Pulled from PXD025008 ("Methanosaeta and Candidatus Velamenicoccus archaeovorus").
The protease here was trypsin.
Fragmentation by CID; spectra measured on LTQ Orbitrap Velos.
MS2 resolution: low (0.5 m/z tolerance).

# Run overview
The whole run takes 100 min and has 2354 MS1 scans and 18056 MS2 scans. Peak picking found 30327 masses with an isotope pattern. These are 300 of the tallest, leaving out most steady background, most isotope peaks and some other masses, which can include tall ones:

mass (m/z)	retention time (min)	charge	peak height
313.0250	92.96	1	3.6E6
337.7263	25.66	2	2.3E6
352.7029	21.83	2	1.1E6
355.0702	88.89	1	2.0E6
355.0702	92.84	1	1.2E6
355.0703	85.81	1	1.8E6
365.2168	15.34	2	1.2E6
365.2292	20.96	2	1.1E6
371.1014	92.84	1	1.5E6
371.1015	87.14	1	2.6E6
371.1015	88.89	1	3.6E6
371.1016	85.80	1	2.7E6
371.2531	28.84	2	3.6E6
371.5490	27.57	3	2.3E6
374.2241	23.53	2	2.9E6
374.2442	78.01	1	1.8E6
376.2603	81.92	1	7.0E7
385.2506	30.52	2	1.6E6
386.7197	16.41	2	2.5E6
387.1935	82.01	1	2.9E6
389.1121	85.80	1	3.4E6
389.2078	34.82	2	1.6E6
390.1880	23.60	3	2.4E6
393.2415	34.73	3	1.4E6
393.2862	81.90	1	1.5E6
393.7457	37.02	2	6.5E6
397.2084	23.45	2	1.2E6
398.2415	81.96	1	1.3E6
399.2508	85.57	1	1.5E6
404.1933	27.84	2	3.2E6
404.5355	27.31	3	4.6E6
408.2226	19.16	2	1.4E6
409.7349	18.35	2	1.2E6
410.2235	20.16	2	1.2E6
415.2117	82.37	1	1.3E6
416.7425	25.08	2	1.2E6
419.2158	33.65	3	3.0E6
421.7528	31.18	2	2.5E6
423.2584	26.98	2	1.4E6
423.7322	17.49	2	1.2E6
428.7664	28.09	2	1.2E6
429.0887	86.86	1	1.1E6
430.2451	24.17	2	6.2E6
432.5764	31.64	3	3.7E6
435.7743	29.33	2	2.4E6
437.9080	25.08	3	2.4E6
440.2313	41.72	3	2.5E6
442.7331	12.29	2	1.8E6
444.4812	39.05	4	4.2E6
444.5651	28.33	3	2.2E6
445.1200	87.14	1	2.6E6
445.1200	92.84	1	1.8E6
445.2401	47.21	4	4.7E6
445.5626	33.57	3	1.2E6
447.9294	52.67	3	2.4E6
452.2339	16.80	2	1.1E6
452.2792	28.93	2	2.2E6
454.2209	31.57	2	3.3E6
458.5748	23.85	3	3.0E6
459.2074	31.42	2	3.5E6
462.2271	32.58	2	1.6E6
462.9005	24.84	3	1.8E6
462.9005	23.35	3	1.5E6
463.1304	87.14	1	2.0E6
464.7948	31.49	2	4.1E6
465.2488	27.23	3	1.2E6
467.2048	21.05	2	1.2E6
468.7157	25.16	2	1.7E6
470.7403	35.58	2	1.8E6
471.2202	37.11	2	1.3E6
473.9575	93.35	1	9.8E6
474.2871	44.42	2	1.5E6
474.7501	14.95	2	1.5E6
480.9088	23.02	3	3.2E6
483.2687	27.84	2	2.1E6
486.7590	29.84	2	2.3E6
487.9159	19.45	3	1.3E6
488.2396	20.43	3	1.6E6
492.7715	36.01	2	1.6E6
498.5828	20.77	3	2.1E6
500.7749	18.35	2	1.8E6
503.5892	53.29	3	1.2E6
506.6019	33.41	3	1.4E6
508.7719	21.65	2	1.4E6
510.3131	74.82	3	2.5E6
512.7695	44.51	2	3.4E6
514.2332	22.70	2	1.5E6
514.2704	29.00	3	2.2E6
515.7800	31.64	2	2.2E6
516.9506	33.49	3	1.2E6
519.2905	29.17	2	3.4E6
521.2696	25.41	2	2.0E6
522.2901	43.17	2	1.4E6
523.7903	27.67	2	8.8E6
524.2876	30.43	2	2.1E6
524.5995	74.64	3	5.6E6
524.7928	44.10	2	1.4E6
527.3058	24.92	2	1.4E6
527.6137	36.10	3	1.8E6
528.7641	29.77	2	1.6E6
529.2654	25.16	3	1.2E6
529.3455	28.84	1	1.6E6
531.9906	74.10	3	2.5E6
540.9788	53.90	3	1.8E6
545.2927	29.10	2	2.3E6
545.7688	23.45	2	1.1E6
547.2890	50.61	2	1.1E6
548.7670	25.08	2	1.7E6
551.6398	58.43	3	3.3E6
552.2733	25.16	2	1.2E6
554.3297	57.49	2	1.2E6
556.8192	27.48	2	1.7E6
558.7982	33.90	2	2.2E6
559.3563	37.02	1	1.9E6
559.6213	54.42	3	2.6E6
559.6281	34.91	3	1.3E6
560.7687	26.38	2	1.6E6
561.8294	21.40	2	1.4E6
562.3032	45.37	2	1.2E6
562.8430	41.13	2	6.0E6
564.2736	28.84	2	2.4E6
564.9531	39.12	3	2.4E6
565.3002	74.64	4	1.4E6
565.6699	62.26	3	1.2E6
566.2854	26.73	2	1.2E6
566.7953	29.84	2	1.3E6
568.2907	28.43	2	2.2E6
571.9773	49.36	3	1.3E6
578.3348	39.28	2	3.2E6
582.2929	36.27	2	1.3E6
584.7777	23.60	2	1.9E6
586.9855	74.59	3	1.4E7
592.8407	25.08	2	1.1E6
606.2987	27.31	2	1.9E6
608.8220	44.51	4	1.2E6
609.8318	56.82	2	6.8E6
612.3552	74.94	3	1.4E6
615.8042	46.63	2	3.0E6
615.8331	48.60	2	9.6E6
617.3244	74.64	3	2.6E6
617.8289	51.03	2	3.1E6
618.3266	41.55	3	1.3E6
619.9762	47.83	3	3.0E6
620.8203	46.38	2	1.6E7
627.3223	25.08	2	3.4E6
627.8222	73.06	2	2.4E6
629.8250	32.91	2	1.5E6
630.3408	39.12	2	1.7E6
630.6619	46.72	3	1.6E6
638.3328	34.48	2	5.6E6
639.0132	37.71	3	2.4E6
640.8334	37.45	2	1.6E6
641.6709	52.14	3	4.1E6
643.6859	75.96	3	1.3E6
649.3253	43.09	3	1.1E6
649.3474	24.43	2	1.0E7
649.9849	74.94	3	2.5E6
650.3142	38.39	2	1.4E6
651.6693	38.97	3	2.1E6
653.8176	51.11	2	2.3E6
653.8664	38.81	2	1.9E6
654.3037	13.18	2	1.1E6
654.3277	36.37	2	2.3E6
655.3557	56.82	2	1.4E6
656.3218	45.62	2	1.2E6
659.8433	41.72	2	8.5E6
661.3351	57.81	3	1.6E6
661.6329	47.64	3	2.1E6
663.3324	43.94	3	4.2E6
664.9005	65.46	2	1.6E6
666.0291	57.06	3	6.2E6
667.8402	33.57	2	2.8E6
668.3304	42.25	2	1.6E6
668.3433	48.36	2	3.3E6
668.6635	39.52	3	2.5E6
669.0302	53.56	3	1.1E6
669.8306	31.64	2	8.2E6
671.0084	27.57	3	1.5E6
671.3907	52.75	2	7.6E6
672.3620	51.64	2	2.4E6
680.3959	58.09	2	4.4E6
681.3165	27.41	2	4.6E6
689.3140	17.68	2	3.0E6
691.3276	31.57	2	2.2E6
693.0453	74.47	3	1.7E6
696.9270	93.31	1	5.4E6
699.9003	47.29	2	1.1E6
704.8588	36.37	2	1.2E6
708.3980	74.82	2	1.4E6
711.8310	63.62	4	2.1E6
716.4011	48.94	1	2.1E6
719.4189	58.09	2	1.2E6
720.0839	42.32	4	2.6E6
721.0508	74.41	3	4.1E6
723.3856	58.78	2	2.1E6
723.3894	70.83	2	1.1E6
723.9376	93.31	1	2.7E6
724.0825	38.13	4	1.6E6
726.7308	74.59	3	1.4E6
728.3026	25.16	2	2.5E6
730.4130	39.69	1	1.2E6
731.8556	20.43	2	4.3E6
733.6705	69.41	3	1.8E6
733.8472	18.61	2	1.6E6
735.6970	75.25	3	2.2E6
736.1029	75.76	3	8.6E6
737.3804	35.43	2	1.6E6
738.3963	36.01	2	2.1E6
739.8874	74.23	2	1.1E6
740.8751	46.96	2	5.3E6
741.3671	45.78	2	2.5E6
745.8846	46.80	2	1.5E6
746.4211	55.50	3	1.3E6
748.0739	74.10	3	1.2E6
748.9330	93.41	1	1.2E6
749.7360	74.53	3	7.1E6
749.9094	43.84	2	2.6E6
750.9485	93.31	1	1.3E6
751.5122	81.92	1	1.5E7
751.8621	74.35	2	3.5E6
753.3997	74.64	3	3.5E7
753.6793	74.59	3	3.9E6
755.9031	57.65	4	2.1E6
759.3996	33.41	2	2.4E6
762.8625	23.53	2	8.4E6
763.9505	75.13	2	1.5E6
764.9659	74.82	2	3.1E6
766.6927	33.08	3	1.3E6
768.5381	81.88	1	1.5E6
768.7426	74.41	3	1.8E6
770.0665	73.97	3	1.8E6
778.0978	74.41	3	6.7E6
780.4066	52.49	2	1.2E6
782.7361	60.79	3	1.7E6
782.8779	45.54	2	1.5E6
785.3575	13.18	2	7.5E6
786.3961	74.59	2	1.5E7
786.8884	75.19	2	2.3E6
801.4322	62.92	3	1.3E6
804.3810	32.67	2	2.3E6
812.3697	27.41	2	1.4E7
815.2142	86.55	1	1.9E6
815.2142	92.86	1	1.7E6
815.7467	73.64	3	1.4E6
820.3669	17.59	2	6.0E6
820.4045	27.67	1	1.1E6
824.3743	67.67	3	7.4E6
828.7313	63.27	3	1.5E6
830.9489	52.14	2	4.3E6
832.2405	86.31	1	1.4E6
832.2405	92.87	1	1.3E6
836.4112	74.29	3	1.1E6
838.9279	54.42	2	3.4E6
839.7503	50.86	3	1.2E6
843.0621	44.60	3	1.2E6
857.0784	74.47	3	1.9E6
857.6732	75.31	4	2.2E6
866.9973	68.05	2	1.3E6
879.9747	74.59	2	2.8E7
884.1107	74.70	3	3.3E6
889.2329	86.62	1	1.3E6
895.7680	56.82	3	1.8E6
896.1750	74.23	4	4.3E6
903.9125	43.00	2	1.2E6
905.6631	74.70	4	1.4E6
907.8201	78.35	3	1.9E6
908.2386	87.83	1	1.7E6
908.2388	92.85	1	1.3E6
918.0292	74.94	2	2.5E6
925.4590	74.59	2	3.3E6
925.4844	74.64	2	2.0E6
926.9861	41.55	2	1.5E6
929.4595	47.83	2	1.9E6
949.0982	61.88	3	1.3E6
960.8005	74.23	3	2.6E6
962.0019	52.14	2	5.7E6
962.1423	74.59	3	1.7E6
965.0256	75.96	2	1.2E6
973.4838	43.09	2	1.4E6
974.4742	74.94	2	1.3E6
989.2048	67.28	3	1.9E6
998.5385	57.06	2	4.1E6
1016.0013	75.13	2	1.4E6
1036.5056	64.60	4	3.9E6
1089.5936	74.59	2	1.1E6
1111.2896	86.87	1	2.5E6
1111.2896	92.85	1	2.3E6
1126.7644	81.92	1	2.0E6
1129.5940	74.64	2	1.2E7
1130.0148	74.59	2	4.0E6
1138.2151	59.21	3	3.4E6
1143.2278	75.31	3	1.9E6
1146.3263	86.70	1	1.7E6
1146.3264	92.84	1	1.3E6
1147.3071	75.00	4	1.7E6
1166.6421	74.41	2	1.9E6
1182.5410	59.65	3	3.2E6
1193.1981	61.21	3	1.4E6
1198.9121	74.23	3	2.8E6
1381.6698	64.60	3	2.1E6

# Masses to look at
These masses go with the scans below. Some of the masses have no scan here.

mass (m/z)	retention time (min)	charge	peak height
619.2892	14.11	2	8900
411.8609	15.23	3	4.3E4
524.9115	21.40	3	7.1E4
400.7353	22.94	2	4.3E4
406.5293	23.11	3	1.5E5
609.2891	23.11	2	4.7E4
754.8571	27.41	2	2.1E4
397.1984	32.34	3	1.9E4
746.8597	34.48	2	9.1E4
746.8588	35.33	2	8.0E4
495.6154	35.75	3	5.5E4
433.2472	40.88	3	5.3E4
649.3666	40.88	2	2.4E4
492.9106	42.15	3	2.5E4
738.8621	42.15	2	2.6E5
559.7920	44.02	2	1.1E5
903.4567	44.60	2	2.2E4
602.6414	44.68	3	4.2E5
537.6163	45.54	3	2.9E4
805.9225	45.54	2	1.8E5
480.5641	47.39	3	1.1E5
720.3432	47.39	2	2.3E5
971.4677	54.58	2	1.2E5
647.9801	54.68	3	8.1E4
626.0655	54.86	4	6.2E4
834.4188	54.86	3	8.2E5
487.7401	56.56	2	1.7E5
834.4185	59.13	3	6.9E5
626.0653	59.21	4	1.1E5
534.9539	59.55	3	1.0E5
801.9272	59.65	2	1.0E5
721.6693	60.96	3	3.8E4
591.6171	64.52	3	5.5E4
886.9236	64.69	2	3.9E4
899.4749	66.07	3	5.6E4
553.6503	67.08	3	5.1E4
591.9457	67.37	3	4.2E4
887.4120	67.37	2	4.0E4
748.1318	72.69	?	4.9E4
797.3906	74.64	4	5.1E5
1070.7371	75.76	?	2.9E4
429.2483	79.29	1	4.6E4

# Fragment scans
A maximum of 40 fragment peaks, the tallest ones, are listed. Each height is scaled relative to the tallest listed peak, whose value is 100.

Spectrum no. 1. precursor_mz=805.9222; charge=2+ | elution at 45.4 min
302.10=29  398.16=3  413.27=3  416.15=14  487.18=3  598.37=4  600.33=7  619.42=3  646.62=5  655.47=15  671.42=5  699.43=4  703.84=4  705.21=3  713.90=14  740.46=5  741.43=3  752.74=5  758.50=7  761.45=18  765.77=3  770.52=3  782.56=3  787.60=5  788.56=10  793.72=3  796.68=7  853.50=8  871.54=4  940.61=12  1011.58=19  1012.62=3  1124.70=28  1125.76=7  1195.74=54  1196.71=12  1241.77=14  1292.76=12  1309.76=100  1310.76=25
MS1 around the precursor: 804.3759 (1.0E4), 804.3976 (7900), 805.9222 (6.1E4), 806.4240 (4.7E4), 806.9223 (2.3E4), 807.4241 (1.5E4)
Fragment ions: [(302.10, "y3 +PDA"), (416.15, "y4 +N"), (487.18, "y5 +A"), (600.33, "y6 +L"), (671.42, "y7 +A"), (758.50, "y8 +S"), (871.54, "y9 +L"), (1241.77, "y13"), (713.90, "y15(2+) +GK"), (770.52, "y16(2+) +L"), (940.61, "b10"), (1011.58, "b11 +A"), (1124.70, "b12 +L"), (1195.74, "b13 +A"), (598.37, "b13(2+)"), (1309.76, "b14 +N"), (655.47, "b14(2+)"), (398.16, "y4-H2O"), (1292.76, "b14-NH3"), (761.45, "b16(2+) or y16-H2O(2+)"), (1012.62, "b11+i"), (1125.76, "b12+i"), (1196.71, "b13+i"), (1310.76, "b14+i")]
Assignment: ALGKPTGDLSALANPDA
Assignment confidence: high, 99%

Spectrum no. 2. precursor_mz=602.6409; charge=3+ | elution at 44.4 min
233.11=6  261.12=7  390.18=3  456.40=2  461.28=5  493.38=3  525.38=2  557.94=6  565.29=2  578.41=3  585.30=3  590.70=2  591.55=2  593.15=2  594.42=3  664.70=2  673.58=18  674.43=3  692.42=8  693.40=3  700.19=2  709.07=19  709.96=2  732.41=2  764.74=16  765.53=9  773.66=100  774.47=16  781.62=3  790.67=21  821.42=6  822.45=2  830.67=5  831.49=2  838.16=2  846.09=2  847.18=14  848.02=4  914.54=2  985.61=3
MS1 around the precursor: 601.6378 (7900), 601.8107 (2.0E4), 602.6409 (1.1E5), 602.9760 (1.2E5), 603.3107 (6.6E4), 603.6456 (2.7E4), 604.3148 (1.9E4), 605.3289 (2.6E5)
Fragment ions: [(578.41, "y5"), (692.42, "y6 +N"), (821.42, "y7 +E"), (673.58, "y12(2+)"), (709.07, "y13(2+) +A"), (773.66, "y14(2+) +E"), (847.18, "y15(2+) +F"), (390.18, "b3 +IFE"), (461.28, "b4 +A"), (914.54, "b8"), (985.61, "b9 +A"), (493.38, "b9(2+)"), (557.94, "b10(2+) +E"), (830.67, "b15(2+)"), (233.11, "a2"), (764.74, "b14(2+) or y14-H2O(2+)"), (693.40, "y6+i"), (822.45, "y7+i")]
Assignment: IFEAPKDLAENSNVMK
Assignment confidence: high, 99%

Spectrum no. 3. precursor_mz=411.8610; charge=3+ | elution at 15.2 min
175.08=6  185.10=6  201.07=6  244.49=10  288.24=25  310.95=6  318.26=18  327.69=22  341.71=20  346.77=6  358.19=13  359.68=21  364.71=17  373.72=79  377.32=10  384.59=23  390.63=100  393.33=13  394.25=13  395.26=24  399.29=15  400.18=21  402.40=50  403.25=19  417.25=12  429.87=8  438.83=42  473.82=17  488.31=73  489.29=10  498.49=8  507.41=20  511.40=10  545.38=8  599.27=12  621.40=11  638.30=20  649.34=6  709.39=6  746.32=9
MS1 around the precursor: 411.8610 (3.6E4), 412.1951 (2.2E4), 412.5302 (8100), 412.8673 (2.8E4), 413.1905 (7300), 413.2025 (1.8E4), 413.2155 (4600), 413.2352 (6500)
Fragment ions: [(175.08, "y1 +R"), (288.24, "y2 +I"), (417.25, "y3 +E"), (488.31, "y4 +A"), (318.26, "y5(2+) +M(ox)"), (346.77, "y6(2+) +G"), (390.63, "y7(2+) +S"), (438.83, "y8(2+) +P"), (507.41, "y9(2+) +H"), (358.19, "b3 +GYH"), (599.27, "b6 +PSG"), (746.32, "b7 +M(ox)"), (373.72, "b7(2+)"), (473.82, "b9(2+) +AE"), (399.29, "y3-H2O"), (429.87, "y8-H2O(2+)"), (364.71, "b7-H2O(2+)"), (400.18, "b8-H2O(2+) or y3-NH3"), (489.29, "y4+i")]
Assignment: GYHPSGM(ox)AEIR
Assignment confidence: high, 99%

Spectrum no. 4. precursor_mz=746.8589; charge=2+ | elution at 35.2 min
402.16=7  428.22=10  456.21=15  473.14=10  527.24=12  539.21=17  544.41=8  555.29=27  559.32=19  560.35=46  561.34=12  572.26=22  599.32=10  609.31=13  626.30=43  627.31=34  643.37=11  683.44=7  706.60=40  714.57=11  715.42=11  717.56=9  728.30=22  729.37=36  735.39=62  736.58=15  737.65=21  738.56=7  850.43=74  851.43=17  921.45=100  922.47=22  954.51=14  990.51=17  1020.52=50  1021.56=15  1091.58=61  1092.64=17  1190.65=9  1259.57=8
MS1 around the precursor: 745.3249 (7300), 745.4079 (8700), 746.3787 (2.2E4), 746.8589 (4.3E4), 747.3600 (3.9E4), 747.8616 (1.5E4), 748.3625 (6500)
Fragment ions: [(539.21, "y5"), (735.39, "y7 +PV"), (850.43, "y8 +D"), (921.45, "y9 +A"), (1020.52, "y10 +V"), (1091.58, "y11 +A"), (1190.65, "y12 +V"), (402.16, "b4"), (473.14, "b5 +A"), (572.26, "b6 +V"), (643.37, "b7 +A"), (954.51, "b10 +DPV"), (1259.57, "b13 +TGM(ox)"), (456.21, "b5-NH3"), (555.29, "b6-NH3"), (626.30, "b7-NH3"), (544.41, "a6"), (736.58, "y7+i"), (851.43, "y8+i"), (922.47, "y9+i"), (1021.56, "y10+i"), (1092.64, "y11+i")]
Assignment: GNMVAVADPVTGM(ox)SK
Assignment confidence: high, 99%

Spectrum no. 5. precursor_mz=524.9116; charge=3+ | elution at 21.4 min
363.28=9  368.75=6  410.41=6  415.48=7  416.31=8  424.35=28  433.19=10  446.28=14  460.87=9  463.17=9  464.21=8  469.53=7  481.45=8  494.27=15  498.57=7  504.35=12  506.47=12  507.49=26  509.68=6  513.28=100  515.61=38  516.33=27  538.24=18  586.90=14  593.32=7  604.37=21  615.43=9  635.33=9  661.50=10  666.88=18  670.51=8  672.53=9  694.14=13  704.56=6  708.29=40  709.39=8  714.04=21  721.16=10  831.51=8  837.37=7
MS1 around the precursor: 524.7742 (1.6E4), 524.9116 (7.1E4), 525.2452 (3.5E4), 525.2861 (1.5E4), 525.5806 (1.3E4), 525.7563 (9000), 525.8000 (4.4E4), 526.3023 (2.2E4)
Fragment ions: [(593.32, "y5"), (708.29, "y6 +D"), (837.37, "y7 +E"), (635.33, "b6"), (368.75, "b7(2+) +T"), (446.28, "y4-H2O"), (424.35, "b8-H2O(2+)"), (661.50, "b12-H2O(2+)"), (433.19, "b8(2+) or b4-NH3"), (670.51, "b12(2+) or y12-H2O(2+)"), (714.04, "b13(2+) or y13-H2O(2+)"), (709.39, "y6+i")]
Assignment: KSYAANTEDEMVSK
Assignment confidence: fairly high, 95%

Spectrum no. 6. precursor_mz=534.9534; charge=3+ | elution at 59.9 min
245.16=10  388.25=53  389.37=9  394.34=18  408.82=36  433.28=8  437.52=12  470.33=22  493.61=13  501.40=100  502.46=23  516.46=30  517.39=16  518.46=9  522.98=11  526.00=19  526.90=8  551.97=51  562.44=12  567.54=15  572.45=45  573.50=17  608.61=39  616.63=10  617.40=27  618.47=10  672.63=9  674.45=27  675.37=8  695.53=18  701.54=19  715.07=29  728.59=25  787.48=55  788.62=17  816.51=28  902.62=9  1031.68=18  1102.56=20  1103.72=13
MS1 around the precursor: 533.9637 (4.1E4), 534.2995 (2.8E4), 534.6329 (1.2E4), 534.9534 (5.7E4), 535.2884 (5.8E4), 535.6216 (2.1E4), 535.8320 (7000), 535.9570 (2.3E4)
Fragment ions: [(388.25, "y3 +NVR"), (501.40, "y4 +I"), (572.45, "y5 +A"), (701.54, "y6 +E"), (816.51, "y7 +D"), (408.82, "y7(2+)"), (567.54, "y10(2+) +FGI"), (470.33, "b4"), (617.40, "b5 +F"), (674.45, "b6 +G"), (787.48, "b7 +I"), (394.34, "b7(2+)"), (902.62, "b8 +D"), (1031.68, "b9 +E"), (516.46, "b9(2+)"), (1102.56, "b10 +A"), (551.97, "b10(2+)"), (608.61, "b11(2+) +I"), (715.07, "b13(2+) +NV"), (672.63, "y12-H2O(2+)"), (389.37, "y3+i"), (502.46, "y4+i"), (573.50, "y5+i"), (618.47, "b5+i"), (675.37, "b6+i"), (788.62, "b7+i"), (1103.72, "b10+i")]
Assignment: IQEVFGIDEAINVR
Assignment confidence: high, 99%

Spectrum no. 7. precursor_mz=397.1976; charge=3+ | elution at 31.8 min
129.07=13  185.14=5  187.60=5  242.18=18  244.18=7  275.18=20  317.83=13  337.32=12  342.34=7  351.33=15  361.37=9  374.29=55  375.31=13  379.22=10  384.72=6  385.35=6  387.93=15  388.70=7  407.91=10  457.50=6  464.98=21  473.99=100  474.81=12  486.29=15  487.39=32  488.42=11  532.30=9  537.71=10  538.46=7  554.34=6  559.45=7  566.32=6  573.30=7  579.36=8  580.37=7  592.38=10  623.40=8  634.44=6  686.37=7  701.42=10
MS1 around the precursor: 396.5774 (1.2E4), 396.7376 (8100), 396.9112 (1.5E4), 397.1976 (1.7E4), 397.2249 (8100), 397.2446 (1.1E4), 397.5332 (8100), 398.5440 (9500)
Fragment ions: no assignments
Assignment: unknown

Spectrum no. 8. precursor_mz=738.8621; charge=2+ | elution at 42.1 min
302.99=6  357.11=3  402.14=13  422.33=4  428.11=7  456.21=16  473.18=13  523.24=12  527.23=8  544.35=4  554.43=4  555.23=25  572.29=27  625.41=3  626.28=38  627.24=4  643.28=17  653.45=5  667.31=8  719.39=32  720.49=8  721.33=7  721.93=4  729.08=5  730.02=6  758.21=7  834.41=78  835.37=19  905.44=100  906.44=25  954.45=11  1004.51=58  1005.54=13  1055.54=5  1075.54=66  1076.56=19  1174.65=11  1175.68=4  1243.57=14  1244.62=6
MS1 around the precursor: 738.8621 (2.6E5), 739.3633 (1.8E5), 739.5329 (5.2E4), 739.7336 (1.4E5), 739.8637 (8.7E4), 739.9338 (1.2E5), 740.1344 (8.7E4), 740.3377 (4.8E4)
Relative to scan 4, this peptide measures about 15.99 Da lighter. The peaks in common include that scan's b4, b5, b6, b7 and b10. Shifted by that mass: that scan's b13 to 1243.57, y5 to 523.24, y7 to 719.39, y8 to 834.41, y9 to 905.44.
Fragment ions: [(422.33, "y4"), (523.24, "y5 +T"), (719.39, "y7 +PV"), (834.41, "y8 +D"), (905.44, "y9 +A"), (1004.51, "y10 +V"), (1075.54, "y11 +A"), (1174.65, "y12 +V"), (653.45, "y13(2+) +M"), (302.99, "b3 +GNM"), (402.14, "b4 +V"), (473.18, "b5 +A"), (572.29, "b6 +V"), (643.28, "b7 +A"), (758.21, "b8 +D"), (954.45, "b10 +PV"), (1055.54, "b11 +T"), (1243.57, "b13 +GM"), (456.21, "b5-NH3"), (555.23, "b6-NH3"), (625.41, "b7-H2O"), (626.28, "b7-NH3"), (544.35, "a6"), (730.02, "p-H2O(2+)"), (627.24, "b7-NH3+i"), (720.49, "y7+i"), (835.37, "y8+i"), (906.44, "y9+i"), (1005.54, "y10+i"), (1076.56, "y11+i"), (1175.68, "y12+i"), (1244.62, "b13+i")]
Assignment: GNMVAVADPVTGMSK
Assignment confidence: high, 99%

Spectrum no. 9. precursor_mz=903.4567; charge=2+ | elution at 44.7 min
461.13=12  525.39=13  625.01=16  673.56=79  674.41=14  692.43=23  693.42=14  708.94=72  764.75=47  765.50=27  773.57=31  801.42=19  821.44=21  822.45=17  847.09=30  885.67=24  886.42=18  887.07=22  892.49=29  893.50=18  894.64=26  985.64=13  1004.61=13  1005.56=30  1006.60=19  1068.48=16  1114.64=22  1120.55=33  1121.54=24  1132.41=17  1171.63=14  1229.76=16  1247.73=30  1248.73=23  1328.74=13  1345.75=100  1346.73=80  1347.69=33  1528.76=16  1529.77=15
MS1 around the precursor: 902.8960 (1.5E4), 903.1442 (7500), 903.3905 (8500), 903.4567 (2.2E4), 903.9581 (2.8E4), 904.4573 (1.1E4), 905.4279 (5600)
The same neutral mass as scan 2, in a different charge state and at about the same time. Shared peaks include that scan's b9, y6, y7, y12(2+), y13(2+), y14(2+) and y15(2+).
Fragment ions: [(692.43, "y6"), (821.44, "y7 +E"), (892.49, "y8 +A"), (1005.56, "y9 +L"), (1120.55, "y10 +D"), (1248.73, "y11 +K"), (625.01, "y11(2+)"), (1345.75, "y12 +P"), (673.56, "y12(2+)"), (708.94, "y13(2+) +A"), (773.57, "y14(2+) +E"), (847.09, "y15(2+) +F"), (801.42, "b7"), (985.64, "b9 +LA"), (1114.64, "b10 +E"), (1328.74, "y12-NH3"), (1528.76, "b14 or y14-NH3"), (894.64, "p-H2O(2+)"), (893.50, "y8+i"), (1006.60, "y9+i"), (1121.54, "y10+i"), (1346.73, "y12+i")]
Assignment: IFEAPKDLAENSNVMK
Assignment confidence: high, 99%

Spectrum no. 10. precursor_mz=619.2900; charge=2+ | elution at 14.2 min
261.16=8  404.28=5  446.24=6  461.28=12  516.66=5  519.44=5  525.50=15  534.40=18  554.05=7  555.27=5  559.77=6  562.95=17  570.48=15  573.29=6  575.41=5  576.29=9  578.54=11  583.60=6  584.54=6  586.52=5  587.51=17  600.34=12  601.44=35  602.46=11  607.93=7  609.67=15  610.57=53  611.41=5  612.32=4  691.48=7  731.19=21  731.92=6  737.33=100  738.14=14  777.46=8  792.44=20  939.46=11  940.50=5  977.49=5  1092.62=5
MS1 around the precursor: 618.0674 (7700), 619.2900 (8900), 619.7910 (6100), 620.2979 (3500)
Fragment ions: [(261.16, "y2 +NK"), (461.28, "y4 +TV"), (576.29, "y5 +D"), (691.48, "y6 +D"), (792.44, "y7 +T"), (939.46, "y8 +M(ox)"), (534.40, "y9(2+) +Q"), (562.95, "y10(2+) +G"), (446.24, "b4"), (777.46, "b7 +TDD"), (977.49, "b9 +TV"), (525.50, "y9-H2O(2+)"), (610.57, "p-H2O(2+)"), (940.50, "y8+i")]
Assignment: LGQM(ox)TDDTVNK
Assignment confidence: high, 99%

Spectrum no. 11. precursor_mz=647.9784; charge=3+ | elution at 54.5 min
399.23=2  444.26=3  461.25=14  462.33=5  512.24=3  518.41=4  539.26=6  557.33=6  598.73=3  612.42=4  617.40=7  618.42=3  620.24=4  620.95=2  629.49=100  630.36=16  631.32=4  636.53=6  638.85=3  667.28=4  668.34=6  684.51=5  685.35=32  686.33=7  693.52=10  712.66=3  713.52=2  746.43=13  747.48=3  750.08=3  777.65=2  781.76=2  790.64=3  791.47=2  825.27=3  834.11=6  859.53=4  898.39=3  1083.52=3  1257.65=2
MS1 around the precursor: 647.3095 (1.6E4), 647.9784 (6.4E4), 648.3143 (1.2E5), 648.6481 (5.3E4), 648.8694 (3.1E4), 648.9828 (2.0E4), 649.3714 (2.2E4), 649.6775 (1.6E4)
Fragment ions: [(518.41, "y4"), (617.40, "y5 +V"), (746.43, "y6 +E"), (859.53, "y7 +L"), (1257.65, "y11"), (629.49, "y11(2+)"), (693.52, "y12(2+) +Q"), (750.08, "y13(2+) +I"), (444.26, "b4"), (557.33, "b5 +I"), (685.35, "b6 +Q"), (1083.52, "b10"), (834.11, "b15(2+)"), (539.26, "b5-H2O"), (667.28, "b6-H2O"), (668.34, "b6-NH3"), (618.42, "y5+i"), (686.33, "b6+i"), (747.48, "y6+i")]
Assignment: EADQIQPGDELEVELEK
Assignment confidence: fairly high, 90%

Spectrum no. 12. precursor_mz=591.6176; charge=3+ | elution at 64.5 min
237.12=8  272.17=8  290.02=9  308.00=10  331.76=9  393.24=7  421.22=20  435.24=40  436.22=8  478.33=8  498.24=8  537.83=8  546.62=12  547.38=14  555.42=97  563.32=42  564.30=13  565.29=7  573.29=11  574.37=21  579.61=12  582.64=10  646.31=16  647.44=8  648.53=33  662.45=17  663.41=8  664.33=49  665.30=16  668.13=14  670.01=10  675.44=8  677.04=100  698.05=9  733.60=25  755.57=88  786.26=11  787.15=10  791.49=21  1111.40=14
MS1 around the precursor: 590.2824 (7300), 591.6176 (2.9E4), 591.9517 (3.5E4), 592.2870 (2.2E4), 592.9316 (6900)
Fragment ions: [(272.17, "y2 +PR"), (435.24, "y3 +Y"), (563.32, "y4 +Q"), (662.45, "y5 +V"), (331.76, "y5(2+)"), (791.49, "y6 +E"), (498.24, "y8(2+) +GF"), (555.42, "y9(2+) +N"), (648.53, "y10(2+) +W"), (677.04, "y11(2+) +G"), (733.60, "y12(2+) +L"), (308.00, "b3 +GSY"), (421.22, "b4 +L"), (478.33, "b5 +G"), (664.33, "b6 +W"), (1111.40, "b10"), (670.01, "b12(2+) +VQ"), (646.31, "b6-H2O"), (547.38, "b10-H2O(2+)"), (393.24, "a4"), (436.22, "y3+i"), (564.30, "y4+i"), (647.44, "b6-H2O+i"), (663.41, "y5+i"), (665.30, "b6+i")]
Assignment: GSYLGWNGFEVQYPR
Assignment confidence: high, 99%

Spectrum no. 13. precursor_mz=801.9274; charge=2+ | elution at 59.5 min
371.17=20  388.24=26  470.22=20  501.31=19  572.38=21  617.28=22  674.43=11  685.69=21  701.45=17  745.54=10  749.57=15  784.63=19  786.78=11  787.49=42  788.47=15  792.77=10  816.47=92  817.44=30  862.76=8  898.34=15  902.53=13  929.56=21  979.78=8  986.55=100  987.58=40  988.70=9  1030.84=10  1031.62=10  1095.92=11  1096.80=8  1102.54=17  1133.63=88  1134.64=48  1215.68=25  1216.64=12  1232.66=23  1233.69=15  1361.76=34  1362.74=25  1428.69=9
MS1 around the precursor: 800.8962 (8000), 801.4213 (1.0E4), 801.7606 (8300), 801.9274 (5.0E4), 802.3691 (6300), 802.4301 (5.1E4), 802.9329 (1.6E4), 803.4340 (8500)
Same neutral mass as scan 6, at another charge and at about the same time. The peaks in common include scan 6's b7, b8, b10, y3, y4, y5, y6 and y7.
Fragment ions: [(388.24, "y3 +NVR"), (501.31, "y4 +I"), (572.38, "y5 +A"), (701.45, "y6 +E"), (816.47, "y7 +D"), (929.56, "y8 +I"), (986.55, "y9 +G"), (1133.63, "y10 +F"), (1232.66, "y11 +V"), (1361.76, "y12 +E"), (745.54, "y13(2+) +Q"), (371.17, "b3 +IQE"), (470.22, "b4 +V"), (617.28, "b5 +F"), (674.43, "b6 +G"), (787.49, "b7 +I"), (902.53, "b8 +D"), (1102.54, "b10 +EA"), (1215.68, "b11 +I"), (1428.69, "b13 +NV"), (792.77, "p-H2O(2+)"), (788.47, "b7+i"), (817.44, "y7+i"), (987.58, "y9+i"), (1134.64, "y10+i"), (1216.64, "b11+i"), (1233.69, "y11+i"), (1362.74, "y12+i")]
Assignment: IQEVFGIDEAINVR
Assignment confidence: high, 99%

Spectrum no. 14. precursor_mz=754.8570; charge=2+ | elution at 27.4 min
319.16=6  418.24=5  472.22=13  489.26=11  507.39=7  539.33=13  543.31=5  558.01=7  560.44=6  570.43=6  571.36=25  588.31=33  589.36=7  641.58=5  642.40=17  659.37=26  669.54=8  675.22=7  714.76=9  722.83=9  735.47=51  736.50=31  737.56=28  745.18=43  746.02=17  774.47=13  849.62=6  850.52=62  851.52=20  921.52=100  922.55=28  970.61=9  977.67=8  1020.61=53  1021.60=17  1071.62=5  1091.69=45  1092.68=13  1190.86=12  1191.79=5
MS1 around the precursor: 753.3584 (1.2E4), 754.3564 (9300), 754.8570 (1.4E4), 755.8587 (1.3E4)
Compared with scan 4, this peptide measures about 16.00 Da heavier. Recurring here: that scan's y5, y7, y8, y9, y10, y11 and y12. Shifted by that mass: scan 4's b4 to 418.24, b5 to 489.26, b6 to 588.31, b7 to 659.37, b10 to 970.61.
Fragment ions: [(539.33, "y5"), (735.47, "y7 +PV"), (850.52, "y8 +D"), (921.52, "y9 +A"), (1020.61, "y10 +V"), (1091.69, "y11 +A"), (1190.86, "y12 +V"), (669.54, "y13(2+) +M(ox)"), (319.16, "b3 +GNM(ox)"), (418.24, "b4 +V"), (489.26, "b5 +A"), (588.31, "b6 +V"), (659.37, "b7 +A"), (774.47, "b8 +D"), (970.61, "b10 +PV"), (1071.62, "b11 +T"), (472.22, "b5-NH3"), (570.43, "b6-H2O"), (571.36, "b6-NH3"), (642.40, "b7-NH3"), (560.44, "a6"), (589.36, "b6+i"), (736.50, "y7+i"), (851.52, "y8+i"), (922.55, "y9+i"), (1021.60, "y10+i"), (1092.68, "y11+i"), (1191.79, "y12+i")]
Assignment: GNM(ox)VAVADPVTGM(ox)SK
Assignment confidence: high, 99%

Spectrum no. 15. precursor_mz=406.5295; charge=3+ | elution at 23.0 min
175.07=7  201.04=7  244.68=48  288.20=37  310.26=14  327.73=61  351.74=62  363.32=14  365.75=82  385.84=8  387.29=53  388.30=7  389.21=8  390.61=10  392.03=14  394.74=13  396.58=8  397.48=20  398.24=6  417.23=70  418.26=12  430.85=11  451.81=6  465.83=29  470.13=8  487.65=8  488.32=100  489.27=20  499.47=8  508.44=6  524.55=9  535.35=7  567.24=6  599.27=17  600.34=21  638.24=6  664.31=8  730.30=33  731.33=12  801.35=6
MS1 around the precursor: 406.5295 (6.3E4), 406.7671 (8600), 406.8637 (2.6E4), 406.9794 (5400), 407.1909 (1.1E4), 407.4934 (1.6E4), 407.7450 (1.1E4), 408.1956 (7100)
Compared with scan 3, the neutral mass is about 15.99 Da lighter. The peaks in common include that scan's b6, y1, y2, y3 and y4. Moved by the same mass, divided by the ion's charge: scan 3's b7 to 730.30, b7(2+) to 365.75, b9(2+) to 465.83, y5(2+) to 310.26, y8(2+) to 430.85.
Fragment ions: [(175.07, "y1 +R"), (288.20, "y2 +I"), (417.23, "y3 +E"), (488.32, "y4 +A"), (244.68, "y4(2+)"), (310.26, "y5(2+) +M"), (430.85, "y8(2+) +PSG"), (499.47, "y9(2+) +H"), (599.27, "b6"), (730.30, "b7 +M"), (365.75, "b7(2+)"), (801.35, "b8 +A"), (465.83, "b9(2+) +E"), (418.26, "y3+i"), (489.27, "y4+i"), (731.33, "b7+i")]
Assignment: GYHPSGMAEIR
Assignment confidence: high, 99%

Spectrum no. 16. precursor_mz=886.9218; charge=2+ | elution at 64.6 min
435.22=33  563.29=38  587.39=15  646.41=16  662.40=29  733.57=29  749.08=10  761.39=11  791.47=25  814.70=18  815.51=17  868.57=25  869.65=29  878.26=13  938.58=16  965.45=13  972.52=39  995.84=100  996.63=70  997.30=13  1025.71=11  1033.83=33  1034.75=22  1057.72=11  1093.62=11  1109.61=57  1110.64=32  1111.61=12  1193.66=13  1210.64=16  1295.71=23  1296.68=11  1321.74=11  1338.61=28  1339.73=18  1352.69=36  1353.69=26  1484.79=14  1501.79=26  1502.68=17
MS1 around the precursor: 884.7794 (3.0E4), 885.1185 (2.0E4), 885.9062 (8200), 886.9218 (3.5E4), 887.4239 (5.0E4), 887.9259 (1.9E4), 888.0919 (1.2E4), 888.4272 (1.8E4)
The same neutral mass as scan 12, in a different charge state and at about the same time. Recurring here: that scan's y3, y4, y5, y6 and y12(2+).
Fragment ions: [(435.22, "y3 +YPR"), (563.29, "y4 +Q"), (662.40, "y5 +V"), (791.47, "y6 +E"), (938.58, "y7 +F"), (1109.61, "y9 +NG"), (1295.71, "y10 +W"), (1352.69, "y11 +G"), (733.57, "y12(2+) +L"), (1210.64, "b11"), (1338.61, "b12 +Q"), (1501.79, "b13 +Y"), (646.41, "b6-H2O"), (761.39, "b7-NH3"), (965.45, "b9-NH3"), (1093.62, "b10-H2O"), (1193.66, "b11-NH3"), (1321.74, "b12-NH3"), (1484.79, "b13-NH3"), (878.26, "p-H2O(2+)"), (1110.64, "y9+i"), (1296.68, "y10+i"), (1339.73, "b12+i"), (1353.69, "y11+i"), (1502.68, "b13+i")]
Assignment: GSYLGWNGFEVQYPR
Assignment confidence: high, 99%

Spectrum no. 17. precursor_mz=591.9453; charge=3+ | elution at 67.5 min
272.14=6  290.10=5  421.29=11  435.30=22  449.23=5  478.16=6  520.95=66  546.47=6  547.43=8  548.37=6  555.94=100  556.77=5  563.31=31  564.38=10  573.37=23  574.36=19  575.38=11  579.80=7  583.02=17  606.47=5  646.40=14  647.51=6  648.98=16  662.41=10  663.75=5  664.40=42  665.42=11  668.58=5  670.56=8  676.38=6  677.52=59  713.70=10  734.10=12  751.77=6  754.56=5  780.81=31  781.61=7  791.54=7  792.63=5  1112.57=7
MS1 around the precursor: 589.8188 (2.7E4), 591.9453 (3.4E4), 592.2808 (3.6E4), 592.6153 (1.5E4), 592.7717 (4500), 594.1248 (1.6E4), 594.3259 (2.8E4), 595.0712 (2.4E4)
Relative to scan 12, this peptide measures about 0.98 Da heavier. The peaks in common include scan 12's b6, y2, y3, y4, y5, y10(2+), y11(2+) and y12(2+).
Fragment ions: [(272.14, "y2 +PR"), (435.30, "y3 +Y"), (563.31, "y4 +Q"), (662.41, "y5 +V"), (555.94, "y9(2+)"), (648.98, "y10(2+) +W"), (677.52, "y11(2+) +G"), (734.10, "y12(2+) +L"), (421.29, "b4"), (478.16, "b5 +G"), (664.40, "b6 +W"), (1112.57, "b10"), (606.47, "b11(2+) +V"), (670.56, "b12(2+) +Q"), (668.58, "y11-H2O(2+)"), (290.10, "b3-H2O"), (646.40, "b6-H2O"), (564.38, "y4+i"), (647.51, "b6-H2O+i"), (665.42, "b6+i")]
Assignment: GSYLGWN(deam)GFEVQYPR
Assignment confidence: fairly high, 95%

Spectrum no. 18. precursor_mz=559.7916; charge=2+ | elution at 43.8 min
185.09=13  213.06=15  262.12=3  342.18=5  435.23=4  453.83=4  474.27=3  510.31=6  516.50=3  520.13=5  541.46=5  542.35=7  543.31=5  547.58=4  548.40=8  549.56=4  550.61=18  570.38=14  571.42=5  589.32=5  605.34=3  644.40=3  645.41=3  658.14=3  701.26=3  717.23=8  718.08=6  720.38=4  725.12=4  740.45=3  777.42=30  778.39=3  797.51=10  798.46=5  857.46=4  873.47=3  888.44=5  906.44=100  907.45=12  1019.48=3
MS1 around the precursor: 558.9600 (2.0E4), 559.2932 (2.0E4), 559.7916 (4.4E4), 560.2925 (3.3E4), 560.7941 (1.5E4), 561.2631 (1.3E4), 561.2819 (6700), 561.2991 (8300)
Fragment ions: no assignments
Assignment: unidentified

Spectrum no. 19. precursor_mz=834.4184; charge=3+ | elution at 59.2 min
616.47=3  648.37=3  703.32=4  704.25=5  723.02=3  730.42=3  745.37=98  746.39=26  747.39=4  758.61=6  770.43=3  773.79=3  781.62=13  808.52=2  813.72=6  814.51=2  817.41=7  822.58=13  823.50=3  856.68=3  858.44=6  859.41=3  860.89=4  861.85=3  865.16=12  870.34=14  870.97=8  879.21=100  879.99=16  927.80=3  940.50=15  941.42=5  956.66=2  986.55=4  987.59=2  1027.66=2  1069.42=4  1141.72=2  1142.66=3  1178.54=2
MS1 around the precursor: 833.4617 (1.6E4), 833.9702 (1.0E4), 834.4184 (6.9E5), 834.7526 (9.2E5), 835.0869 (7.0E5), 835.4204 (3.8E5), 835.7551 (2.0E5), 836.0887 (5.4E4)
Fragment ions: [(648.37, "y6"), (745.37, "y7 +P"), (858.44, "y8 +I"), (986.55, "y9 +Q"), (781.62, "y14(2+)"), (616.47, "b6"), (730.42, "b7 +N"), (940.50, "b9 +PI"), (723.02, "b13(2+)"), (822.58, "b15(2+) +AQ"), (879.21, "b16(2+) +I"), (1142.66, "b21(2+)"), (870.34, "b16-H2O(2+) or b16-NH3(2+)"), (746.39, "y7+i"), (859.41, "y8+i"), (941.42, "b9+i"), (987.59, "y9+i")]
Assignment: GIDTTKNPIPFEMAQIPGPEM(ox)AK
Assignment confidence: fairly high, 85%
Runners-up: AVDTTKNPIPFEMAQIPGPEM(ox)AK, very low, 5%

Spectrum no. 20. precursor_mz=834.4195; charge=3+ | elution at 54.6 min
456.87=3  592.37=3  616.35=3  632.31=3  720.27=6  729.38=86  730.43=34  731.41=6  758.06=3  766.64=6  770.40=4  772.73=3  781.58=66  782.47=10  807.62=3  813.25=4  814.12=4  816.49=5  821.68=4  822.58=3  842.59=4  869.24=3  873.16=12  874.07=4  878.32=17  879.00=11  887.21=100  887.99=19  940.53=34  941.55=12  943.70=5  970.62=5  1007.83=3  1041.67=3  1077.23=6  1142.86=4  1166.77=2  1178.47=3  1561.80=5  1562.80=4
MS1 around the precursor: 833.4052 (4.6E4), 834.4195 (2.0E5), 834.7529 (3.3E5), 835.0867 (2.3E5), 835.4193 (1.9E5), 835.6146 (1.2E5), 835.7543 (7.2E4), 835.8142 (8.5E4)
The same precursor as scan 19, but 5 min earlier. A modification may sit on another residue here, which would move the fragments between the two sites. Recurring here: that scan's b6, b9, b21(2+) and y14(2+).
Fragment ions: [(632.31, "y6"), (729.38, "y7 +P"), (842.59, "y8 +I"), (970.62, "y9 +Q"), (1041.67, "y10 +A"), (1561.80, "y14"), (781.58, "y14(2+)"), (943.70, "y17(2+) +NPI"), (1007.83, "y18(2+) +K"), (616.35, "b6"), (940.53, "b9 +NPI"), (766.64, "b14(2+)"), (887.21, "b16(2+) +QI"), (1077.23, "b20(2+)"), (1142.86, "b21(2+) +M"), (941.55, "b9+i"), (1562.80, "y14+i")]
Assignment: GIDTTKNPIPFEM(ox)AQIPGPEMAK
Assignment confidence: fairly high, 85%
Runners-up: AVDTTKNPIPFEM(ox)AQIPGPEMAK, very low, 5%

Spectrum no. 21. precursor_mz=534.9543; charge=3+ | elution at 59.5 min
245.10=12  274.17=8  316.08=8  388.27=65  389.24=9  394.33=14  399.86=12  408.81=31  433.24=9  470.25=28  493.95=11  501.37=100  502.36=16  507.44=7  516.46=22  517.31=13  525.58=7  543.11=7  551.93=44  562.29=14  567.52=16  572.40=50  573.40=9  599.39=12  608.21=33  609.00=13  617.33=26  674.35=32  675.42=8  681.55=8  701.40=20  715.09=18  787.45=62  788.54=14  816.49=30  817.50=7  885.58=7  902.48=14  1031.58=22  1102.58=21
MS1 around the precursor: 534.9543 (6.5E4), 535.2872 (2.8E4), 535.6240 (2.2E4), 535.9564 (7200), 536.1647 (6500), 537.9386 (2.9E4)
The same neutral mass as scan 13, at another charge and at about the same time. The peaks in common include scan 13's b7, b8, b10, y3, y4, y5, y6 and y7.
Fragment ions: [(274.17, "y2 +VR"), (388.27, "y3 +N"), (501.37, "y4 +I"), (572.40, "y5 +A"), (701.40, "y6 +E"), (816.49, "y7 +D"), (408.81, "y7(2+)"), (493.95, "y9(2+) +GI"), (567.52, "y10(2+) +F"), (681.55, "y12(2+) +EV"), (470.25, "b4"), (617.33, "b5 +F"), (674.35, "b6 +G"), (787.45, "b7 +I"), (394.33, "b7(2+)"), (902.48, "b8 +D"), (1031.58, "b9 +E"), (516.46, "b9(2+)"), (1102.58, "b10 +A"), (551.93, "b10(2+)"), (608.21, "b11(2+) +I"), (715.09, "b13(2+) +NV"), (399.86, "y7-H2O(2+)"), (885.58, "b8-NH3"), (507.44, "b9-H2O(2+)"), (599.39, "b5-H2O or b11-H2O(2+)"), (389.24, "y3+i"), (502.36, "y4+i"), (573.40, "y5+i"), (675.42, "b6+i"), (788.54, "b7+i"), (817.50, "y7+i")]
Assignment: IQEVFGIDEAINVR
Assignment confidence: high, 99%

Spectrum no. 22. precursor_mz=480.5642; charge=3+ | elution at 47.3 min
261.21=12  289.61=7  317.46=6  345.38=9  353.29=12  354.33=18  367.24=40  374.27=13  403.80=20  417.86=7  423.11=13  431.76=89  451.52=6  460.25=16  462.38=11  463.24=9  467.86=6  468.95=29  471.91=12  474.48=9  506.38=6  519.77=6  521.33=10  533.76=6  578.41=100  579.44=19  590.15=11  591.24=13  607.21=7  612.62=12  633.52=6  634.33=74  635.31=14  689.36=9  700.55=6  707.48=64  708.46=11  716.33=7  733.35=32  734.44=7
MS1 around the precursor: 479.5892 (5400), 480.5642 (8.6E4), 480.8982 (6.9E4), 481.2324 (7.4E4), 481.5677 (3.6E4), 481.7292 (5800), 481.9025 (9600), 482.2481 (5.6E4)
Fragment ions: [(261.21, "y2 +NK"), (374.27, "y3 +I"), (521.33, "y4 +F"), (578.41, "y5 +G"), (707.48, "y6 +E"), (354.33, "y6(2+)"), (403.80, "y7(2+) +V"), (467.86, "y8(2+) +Q"), (506.38, "b4"), (634.33, "b5 +Q"), (733.35, "b6 +V"), (367.24, "b6(2+)"), (431.76, "b7(2+) +E"), (460.25, "b8(2+) +G"), (533.76, "b9(2+) +F"), (345.38, "y6-H2O(2+)"), (716.33, "b6-NH3"), (590.15, "y10(2+) or b10(2+)"), (579.44, "y5+i"), (635.31, "b5+i"), (708.46, "y6+i"), (734.44, "b6+i")]
Assignment: FNDEQVEGFINK
Assignment confidence: high, 99%

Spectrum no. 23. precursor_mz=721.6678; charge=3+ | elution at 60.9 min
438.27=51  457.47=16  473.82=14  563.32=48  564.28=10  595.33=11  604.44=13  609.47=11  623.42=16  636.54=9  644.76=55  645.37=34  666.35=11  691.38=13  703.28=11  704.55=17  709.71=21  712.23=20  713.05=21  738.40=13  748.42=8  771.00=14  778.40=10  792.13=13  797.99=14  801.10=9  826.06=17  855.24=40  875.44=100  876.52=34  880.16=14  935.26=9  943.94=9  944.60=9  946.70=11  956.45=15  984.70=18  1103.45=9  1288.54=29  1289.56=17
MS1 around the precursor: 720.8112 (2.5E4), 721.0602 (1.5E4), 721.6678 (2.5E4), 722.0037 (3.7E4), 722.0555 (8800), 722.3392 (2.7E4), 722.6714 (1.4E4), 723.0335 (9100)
Fragment ions: [(563.32, "y4"), (691.38, "y5 +Q"), (778.40, "y6 +S"), (875.44, "y7 +P"), (438.27, "y7(2+)"), (473.82, "y8(2+) +A"), (604.44, "y10(2+) +FN"), (771.00, "y13(2+) +DSM"), (880.16, "y15(2+) +FA"), (943.94, "y16(2+) +Q"), (623.42, "b5"), (738.40, "b6 +D"), (956.45, "b8 +SM"), (1103.45, "b9 +F"), (609.47, "b10(2+) +N"), (1288.54, "b11 +A"), (644.76, "b11(2+)"), (801.10, "b14(2+) +PSQ"), (704.55, "y12-H2O(2+)"), (595.33, "a5 or y10-H2O(2+)"), (564.28, "y4+i"), (876.52, "y7+i"), (1289.56, "b11+i")]
Assignment: YIQFADSMFNAPSQPYQR
Assignment confidence: high, 99%

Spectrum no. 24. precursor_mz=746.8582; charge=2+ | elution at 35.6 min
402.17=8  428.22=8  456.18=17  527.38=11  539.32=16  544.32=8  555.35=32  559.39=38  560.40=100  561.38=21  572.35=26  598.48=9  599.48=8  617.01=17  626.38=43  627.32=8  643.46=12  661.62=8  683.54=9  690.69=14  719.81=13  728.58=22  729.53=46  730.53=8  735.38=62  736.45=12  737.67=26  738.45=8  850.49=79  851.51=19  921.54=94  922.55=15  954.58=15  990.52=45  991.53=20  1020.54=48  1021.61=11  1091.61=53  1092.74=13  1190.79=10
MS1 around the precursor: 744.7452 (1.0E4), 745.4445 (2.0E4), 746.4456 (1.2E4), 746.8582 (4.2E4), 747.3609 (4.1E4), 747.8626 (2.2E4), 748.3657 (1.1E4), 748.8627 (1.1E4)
Same precursor as scan 4 and at about the same time. Recurring here: that scan's b10, y5, y7, y8, y9, y10, y11 and y12.
Fragment ions: [(539.32, "y5"), (735.38, "y7 +PV"), (850.49, "y8 +D"), (921.54, "y9 +A"), (1020.54, "y10 +V"), (1091.61, "y11 +A"), (1190.79, "y12 +V"), (661.62, "y13(2+) +M"), (402.17, "b4"), (572.35, "b6 +AV"), (643.46, "b7 +A"), (954.58, "b10 +DPV"), (456.18, "b5-NH3"), (555.35, "b6-NH3"), (626.38, "b7-NH3"), (544.32, "a6"), (627.32, "b7-NH3+i"), (736.45, "y7+i"), (851.51, "y8+i"), (922.55, "y9+i"), (1021.61, "y10+i"), (1092.74, "y11+i")]
Assignment: GNMVAVADPVTGM(ox)SK
Assignment confidence: high, 99%

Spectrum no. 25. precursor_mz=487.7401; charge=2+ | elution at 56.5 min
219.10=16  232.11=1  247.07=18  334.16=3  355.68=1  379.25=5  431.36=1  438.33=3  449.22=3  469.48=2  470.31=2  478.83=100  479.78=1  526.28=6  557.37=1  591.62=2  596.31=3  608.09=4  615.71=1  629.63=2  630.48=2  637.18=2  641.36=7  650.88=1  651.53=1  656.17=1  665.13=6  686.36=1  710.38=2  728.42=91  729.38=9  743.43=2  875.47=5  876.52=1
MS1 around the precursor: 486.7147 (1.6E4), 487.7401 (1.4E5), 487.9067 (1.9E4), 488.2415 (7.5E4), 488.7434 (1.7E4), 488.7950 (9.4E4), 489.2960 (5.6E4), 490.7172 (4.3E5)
Fragment ions: [(728.42, "y5"), (875.47, "y6 +F"), (438.33, "y6(2+)"), (247.07, "b2 +VF"), (596.31, "y4-NH3"), (710.38, "y5-H2O"), (219.10, "a2"), (334.16, "a3"), (478.83, "p-H2O(2+)"), (729.38, "y5+i"), (876.52, "y6+i")]
Assignment: VFDQFYR
Assignment confidence: low, 40%

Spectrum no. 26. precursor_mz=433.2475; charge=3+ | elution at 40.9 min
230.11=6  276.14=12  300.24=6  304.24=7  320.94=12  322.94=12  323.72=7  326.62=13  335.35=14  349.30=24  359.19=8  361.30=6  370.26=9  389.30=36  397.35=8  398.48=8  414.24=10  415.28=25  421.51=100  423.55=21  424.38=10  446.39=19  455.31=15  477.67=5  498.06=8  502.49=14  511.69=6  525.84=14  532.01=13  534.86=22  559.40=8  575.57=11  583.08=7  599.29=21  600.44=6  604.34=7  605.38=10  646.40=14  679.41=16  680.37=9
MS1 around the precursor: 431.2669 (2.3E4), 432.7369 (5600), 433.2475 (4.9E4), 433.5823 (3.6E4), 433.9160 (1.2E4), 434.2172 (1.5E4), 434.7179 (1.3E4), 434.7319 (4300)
Fragment ions: [(276.14, "y2 +TR"), (389.30, "y3 +L"), (502.49, "y4 +L"), (559.40, "y5 +G"), (646.40, "y6 +S"), (534.86, "y9(2+) +FFQ"), (599.29, "y10(2+) +K"), (230.11, "b2 +TK"), (326.62, "b5(2+) +FFQ"), (370.26, "b6(2+) +S"), (455.31, "b8(2+) +GL"), (511.69, "b9(2+) +L"), (359.19, "b3-H2O"), (361.30, "b6-H2O(2+)"), (446.39, "b8-H2O(2+)"), (349.30, "a3")]
Assignment: TKFFQSGLLTR
Assignment confidence: high, 99%

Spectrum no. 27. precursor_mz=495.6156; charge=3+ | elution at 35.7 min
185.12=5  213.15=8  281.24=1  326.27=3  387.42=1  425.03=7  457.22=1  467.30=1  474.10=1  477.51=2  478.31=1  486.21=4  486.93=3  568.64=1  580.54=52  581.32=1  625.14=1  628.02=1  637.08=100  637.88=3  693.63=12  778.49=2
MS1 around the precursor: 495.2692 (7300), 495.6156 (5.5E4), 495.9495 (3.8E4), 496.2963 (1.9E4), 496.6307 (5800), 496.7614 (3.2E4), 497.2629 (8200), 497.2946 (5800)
Fragment ions: [(580.54, "y10(2+)"), (637.08, "y11(2+) +L"), (425.03, "y11(3+)"), (693.63, "y12(2+) +L"), (213.15, "b2 +VL"), (326.27, "b3 +L"), (486.21, "y4-H2O"), (185.12, "a2")]
Assignment: VLLPESIKTEEAR
Assignment confidence: fairly high, 90%

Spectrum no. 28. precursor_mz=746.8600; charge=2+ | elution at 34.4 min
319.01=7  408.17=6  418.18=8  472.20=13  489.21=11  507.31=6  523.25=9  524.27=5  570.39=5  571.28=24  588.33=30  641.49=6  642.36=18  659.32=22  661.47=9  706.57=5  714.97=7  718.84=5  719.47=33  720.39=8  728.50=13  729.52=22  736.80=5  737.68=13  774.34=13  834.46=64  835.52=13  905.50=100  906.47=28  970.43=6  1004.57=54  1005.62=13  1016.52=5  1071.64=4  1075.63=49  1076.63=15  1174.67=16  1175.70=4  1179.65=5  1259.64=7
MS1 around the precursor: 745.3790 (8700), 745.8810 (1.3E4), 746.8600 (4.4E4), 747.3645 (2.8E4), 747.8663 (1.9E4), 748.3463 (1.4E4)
Relative to scan 14, this peptide measures about 15.99 Da lighter. Shared peaks include scan 14's b4, b5, b6, b7, b8, b10 and b11. Shifted by that mass: scan 14's y5 to 523.25, y7 to 719.47, y8 to 834.46, y9 to 905.50, y10 to 1004.57.
Fragment ions: [(523.25, "y5"), (719.47, "y7 +PV"), (834.46, "y8 +D"), (905.50, "y9 +A"), (1004.57, "y10 +V"), (1075.63, "y11 +A"), (1174.67, "y12 +V"), (661.47, "y13(2+) +M(ox)"), (418.18, "b4"), (489.21, "b5 +A"), (588.33, "b6 +V"), (659.32, "b7 +A"), (774.34, "b8 +D"), (970.43, "b10 +PV"), (1071.64, "b11 +T"), (1259.64, "b13 +GM"), (472.20, "b5-NH3"), (570.39, "b6-H2O"), (571.28, "b6-NH3"), (641.49, "b7-H2O"), (642.36, "b7-NH3"), (737.68, "p-H2O(2+)"), (720.39, "y7+i"), (835.52, "y8+i"), (906.47, "y9+i"), (1005.62, "y10+i"), (1076.63, "y11+i"), (1175.70, "y12+i")]
Assignment: GNM(ox)VAVADPVTGMSK
Assignment confidence: high, 99%

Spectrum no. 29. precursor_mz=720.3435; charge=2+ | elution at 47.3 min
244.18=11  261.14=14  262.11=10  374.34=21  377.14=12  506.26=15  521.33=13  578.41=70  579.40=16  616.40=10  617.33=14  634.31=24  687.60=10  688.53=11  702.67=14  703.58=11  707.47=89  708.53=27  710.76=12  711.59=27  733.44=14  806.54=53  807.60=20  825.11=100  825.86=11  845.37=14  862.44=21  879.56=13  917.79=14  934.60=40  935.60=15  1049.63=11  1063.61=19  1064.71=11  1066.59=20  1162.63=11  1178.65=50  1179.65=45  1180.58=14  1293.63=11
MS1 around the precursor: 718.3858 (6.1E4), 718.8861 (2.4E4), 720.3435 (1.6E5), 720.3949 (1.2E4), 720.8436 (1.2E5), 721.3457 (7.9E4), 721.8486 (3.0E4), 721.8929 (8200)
The same neutral mass as scan 22, at another charge and at about the same time. Shared peaks include scan 22's b4, b5, b6, y2, y3, y4, y5 and y6.
Fragment ions: [(261.14, "y2 +NK"), (374.34, "y3 +I"), (521.33, "y4 +F"), (578.41, "y5 +G"), (707.47, "y6 +E"), (806.54, "y7 +V"), (934.60, "y8 +Q"), (1063.61, "y9 +E"), (1178.65, "y10 +D"), (377.14, "b3 +FND"), (506.26, "b4 +E"), (634.31, "b5 +Q"), (733.44, "b6 +V"), (862.44, "b7 +E"), (1066.59, "b9 +GF"), (1293.63, "b11 +IN"), (616.40, "b5-H2O"), (617.33, "b5-NH3"), (845.37, "b7-NH3"), (1162.63, "b10-NH3"), (244.18, "b2-H2O or y2-NH3"), (711.59, "p-H2O(2+)"), (579.40, "y5+i"), (708.53, "y6+i"), (807.60, "y7+i"), (935.60, "y8+i"), (1064.71, "y9+i")]
Assignment: FNDEQVEGFINK
Assignment confidence: high, 99%

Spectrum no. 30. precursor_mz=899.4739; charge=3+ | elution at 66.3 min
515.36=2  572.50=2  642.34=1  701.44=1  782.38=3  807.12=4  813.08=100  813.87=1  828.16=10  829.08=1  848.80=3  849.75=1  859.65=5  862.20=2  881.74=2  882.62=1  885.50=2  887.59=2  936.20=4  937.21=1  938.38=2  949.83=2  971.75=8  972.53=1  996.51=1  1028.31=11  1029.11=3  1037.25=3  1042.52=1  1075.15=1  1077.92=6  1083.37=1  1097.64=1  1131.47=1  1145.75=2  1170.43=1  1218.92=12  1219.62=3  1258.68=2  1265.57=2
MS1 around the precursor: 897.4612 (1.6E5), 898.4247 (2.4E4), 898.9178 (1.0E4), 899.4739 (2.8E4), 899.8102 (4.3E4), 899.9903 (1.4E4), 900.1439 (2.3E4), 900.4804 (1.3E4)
Fragment ions: no assignments
Assignment: no reliable match

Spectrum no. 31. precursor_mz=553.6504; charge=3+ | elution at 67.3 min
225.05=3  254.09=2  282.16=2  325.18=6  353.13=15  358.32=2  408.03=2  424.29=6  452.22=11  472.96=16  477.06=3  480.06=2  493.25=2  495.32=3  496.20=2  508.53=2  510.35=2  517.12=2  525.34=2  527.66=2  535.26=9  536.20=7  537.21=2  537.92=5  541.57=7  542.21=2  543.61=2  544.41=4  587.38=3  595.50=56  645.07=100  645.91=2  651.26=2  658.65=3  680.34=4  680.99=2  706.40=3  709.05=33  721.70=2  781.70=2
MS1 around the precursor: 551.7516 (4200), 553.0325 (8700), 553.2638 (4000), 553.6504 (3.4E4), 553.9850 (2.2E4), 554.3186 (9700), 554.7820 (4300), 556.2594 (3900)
Fragment ions: [(587.38, "y5"), (408.03, "y7(2+) +VK"), (537.92, "y9(2+) +FL"), (595.50, "y10(2+) +D"), (645.07, "y11(2+) +V"), (680.34, "y12(2+) +A"), (709.05, "y13(2+) +G"), (472.96, "b9(2+)"), (706.40, "b13(2+)"), (225.05, "b2-H2O"), (282.16, "b3-H2O"), (452.22, "b5-H2O"), (353.13, "b4-H2O or y9-H2O(3+)")]
Assignment: ELGAVDFLVKPLETK
Assignment confidence: high, 99%

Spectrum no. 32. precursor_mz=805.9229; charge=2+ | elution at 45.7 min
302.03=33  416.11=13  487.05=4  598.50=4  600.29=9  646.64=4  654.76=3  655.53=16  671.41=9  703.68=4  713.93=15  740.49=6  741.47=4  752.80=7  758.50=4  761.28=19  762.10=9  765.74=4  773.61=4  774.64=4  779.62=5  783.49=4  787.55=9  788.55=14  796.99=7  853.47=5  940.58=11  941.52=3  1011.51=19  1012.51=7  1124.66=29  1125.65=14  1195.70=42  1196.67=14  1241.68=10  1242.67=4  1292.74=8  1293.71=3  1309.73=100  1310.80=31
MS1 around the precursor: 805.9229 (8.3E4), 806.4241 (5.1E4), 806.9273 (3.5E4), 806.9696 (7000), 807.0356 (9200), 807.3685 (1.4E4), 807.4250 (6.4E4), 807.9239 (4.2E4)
Same precursor as scan 1 and at about the same time. Shared peaks include scan 1's y3, y4, y5, y6, y7, y8, y13 and y15(2+).
Fragment ions: [(302.03, "y3 +PDA"), (416.11, "y4 +N"), (487.05, "y5 +A"), (600.29, "y6 +L"), (671.41, "y7 +A"), (758.50, "y8 +S"), (1241.68, "y13"), (713.93, "y15(2+) +GK"), (940.58, "b10"), (1011.51, "b11 +A"), (1124.66, "b12 +L"), (1195.70, "b13 +A"), (598.50, "b13(2+)"), (1309.73, "b14 +N"), (655.53, "b14(2+)"), (1292.74, "b14-NH3"), (761.28, "b16(2+) or y16-H2O(2+)"), (796.99, "p-H2O(2+)"), (941.52, "b10+i"), (1012.51, "b11+i"), (1125.65, "b12+i"), (1196.67, "b13+i"), (1242.67, "y13+i"), (1293.71, "b14-NH3+i"), (1310.80, "b14+i")]
Assignment: ALGKPTGDLSALANPDA
Assignment confidence: high, 99%

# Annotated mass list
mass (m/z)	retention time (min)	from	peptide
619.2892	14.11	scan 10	LGQM(ox)TDDTVNK
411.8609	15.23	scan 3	GYHPSGM(ox)AEIR
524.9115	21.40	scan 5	KSYAANTEDEMVSK
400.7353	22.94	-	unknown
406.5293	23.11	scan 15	GYHPSGMAEIR
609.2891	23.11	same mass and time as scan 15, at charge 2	GYHPSGMAEIR
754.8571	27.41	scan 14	GNM(ox)VAVADPVTGM(ox)SK
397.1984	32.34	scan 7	unknown
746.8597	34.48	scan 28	GNM(ox)VAVADPVTGMSK
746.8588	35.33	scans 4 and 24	GNMVAVADPVTGM(ox)SK
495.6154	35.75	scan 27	VLLPESIKTEEAR
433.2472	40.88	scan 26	TKFFQSGLLTR
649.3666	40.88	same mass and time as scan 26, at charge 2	TKFFQSGLLTR
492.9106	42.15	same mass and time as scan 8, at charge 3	GNMVAVADPVTGMSK
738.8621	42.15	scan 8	GNMVAVADPVTGMSK
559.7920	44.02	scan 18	unknown
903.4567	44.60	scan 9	IFEAPKDLAENSNVMK
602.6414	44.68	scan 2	IFEAPKDLAENSNVMK
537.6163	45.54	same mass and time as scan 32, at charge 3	ALGKPTGDLSALANPDA
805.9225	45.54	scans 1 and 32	ALGKPTGDLSALANPDA
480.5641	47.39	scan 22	FNDEQVEGFINK
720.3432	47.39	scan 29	FNDEQVEGFINK
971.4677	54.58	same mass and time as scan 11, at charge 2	EADQIQPGDELEVELEK
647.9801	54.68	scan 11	EADQIQPGDELEVELEK
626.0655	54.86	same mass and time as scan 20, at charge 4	GIDTTKNPIPFEM(ox)AQIPGPEMAK
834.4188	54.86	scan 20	GIDTTKNPIPFEM(ox)AQIPGPEMAK
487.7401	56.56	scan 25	VFDQFYR (only a guess)
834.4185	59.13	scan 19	GIDTTKNPIPFEMAQIPGPEM(ox)AK
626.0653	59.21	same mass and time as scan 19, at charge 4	GIDTTKNPIPFEMAQIPGPEM(ox)AK
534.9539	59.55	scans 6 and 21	IQEVFGIDEAINVR
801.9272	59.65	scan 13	IQEVFGIDEAINVR
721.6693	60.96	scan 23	YIQFADSMFNAPSQPYQR
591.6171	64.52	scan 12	GSYLGWNGFEVQYPR
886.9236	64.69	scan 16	GSYLGWNGFEVQYPR
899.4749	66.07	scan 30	unknown
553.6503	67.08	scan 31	ELGAVDFLVKPLETK
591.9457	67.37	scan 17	GSYLGWN(deam)GFEVQYPR
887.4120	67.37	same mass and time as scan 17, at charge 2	GSYLGWN(deam)GFEVQYPR
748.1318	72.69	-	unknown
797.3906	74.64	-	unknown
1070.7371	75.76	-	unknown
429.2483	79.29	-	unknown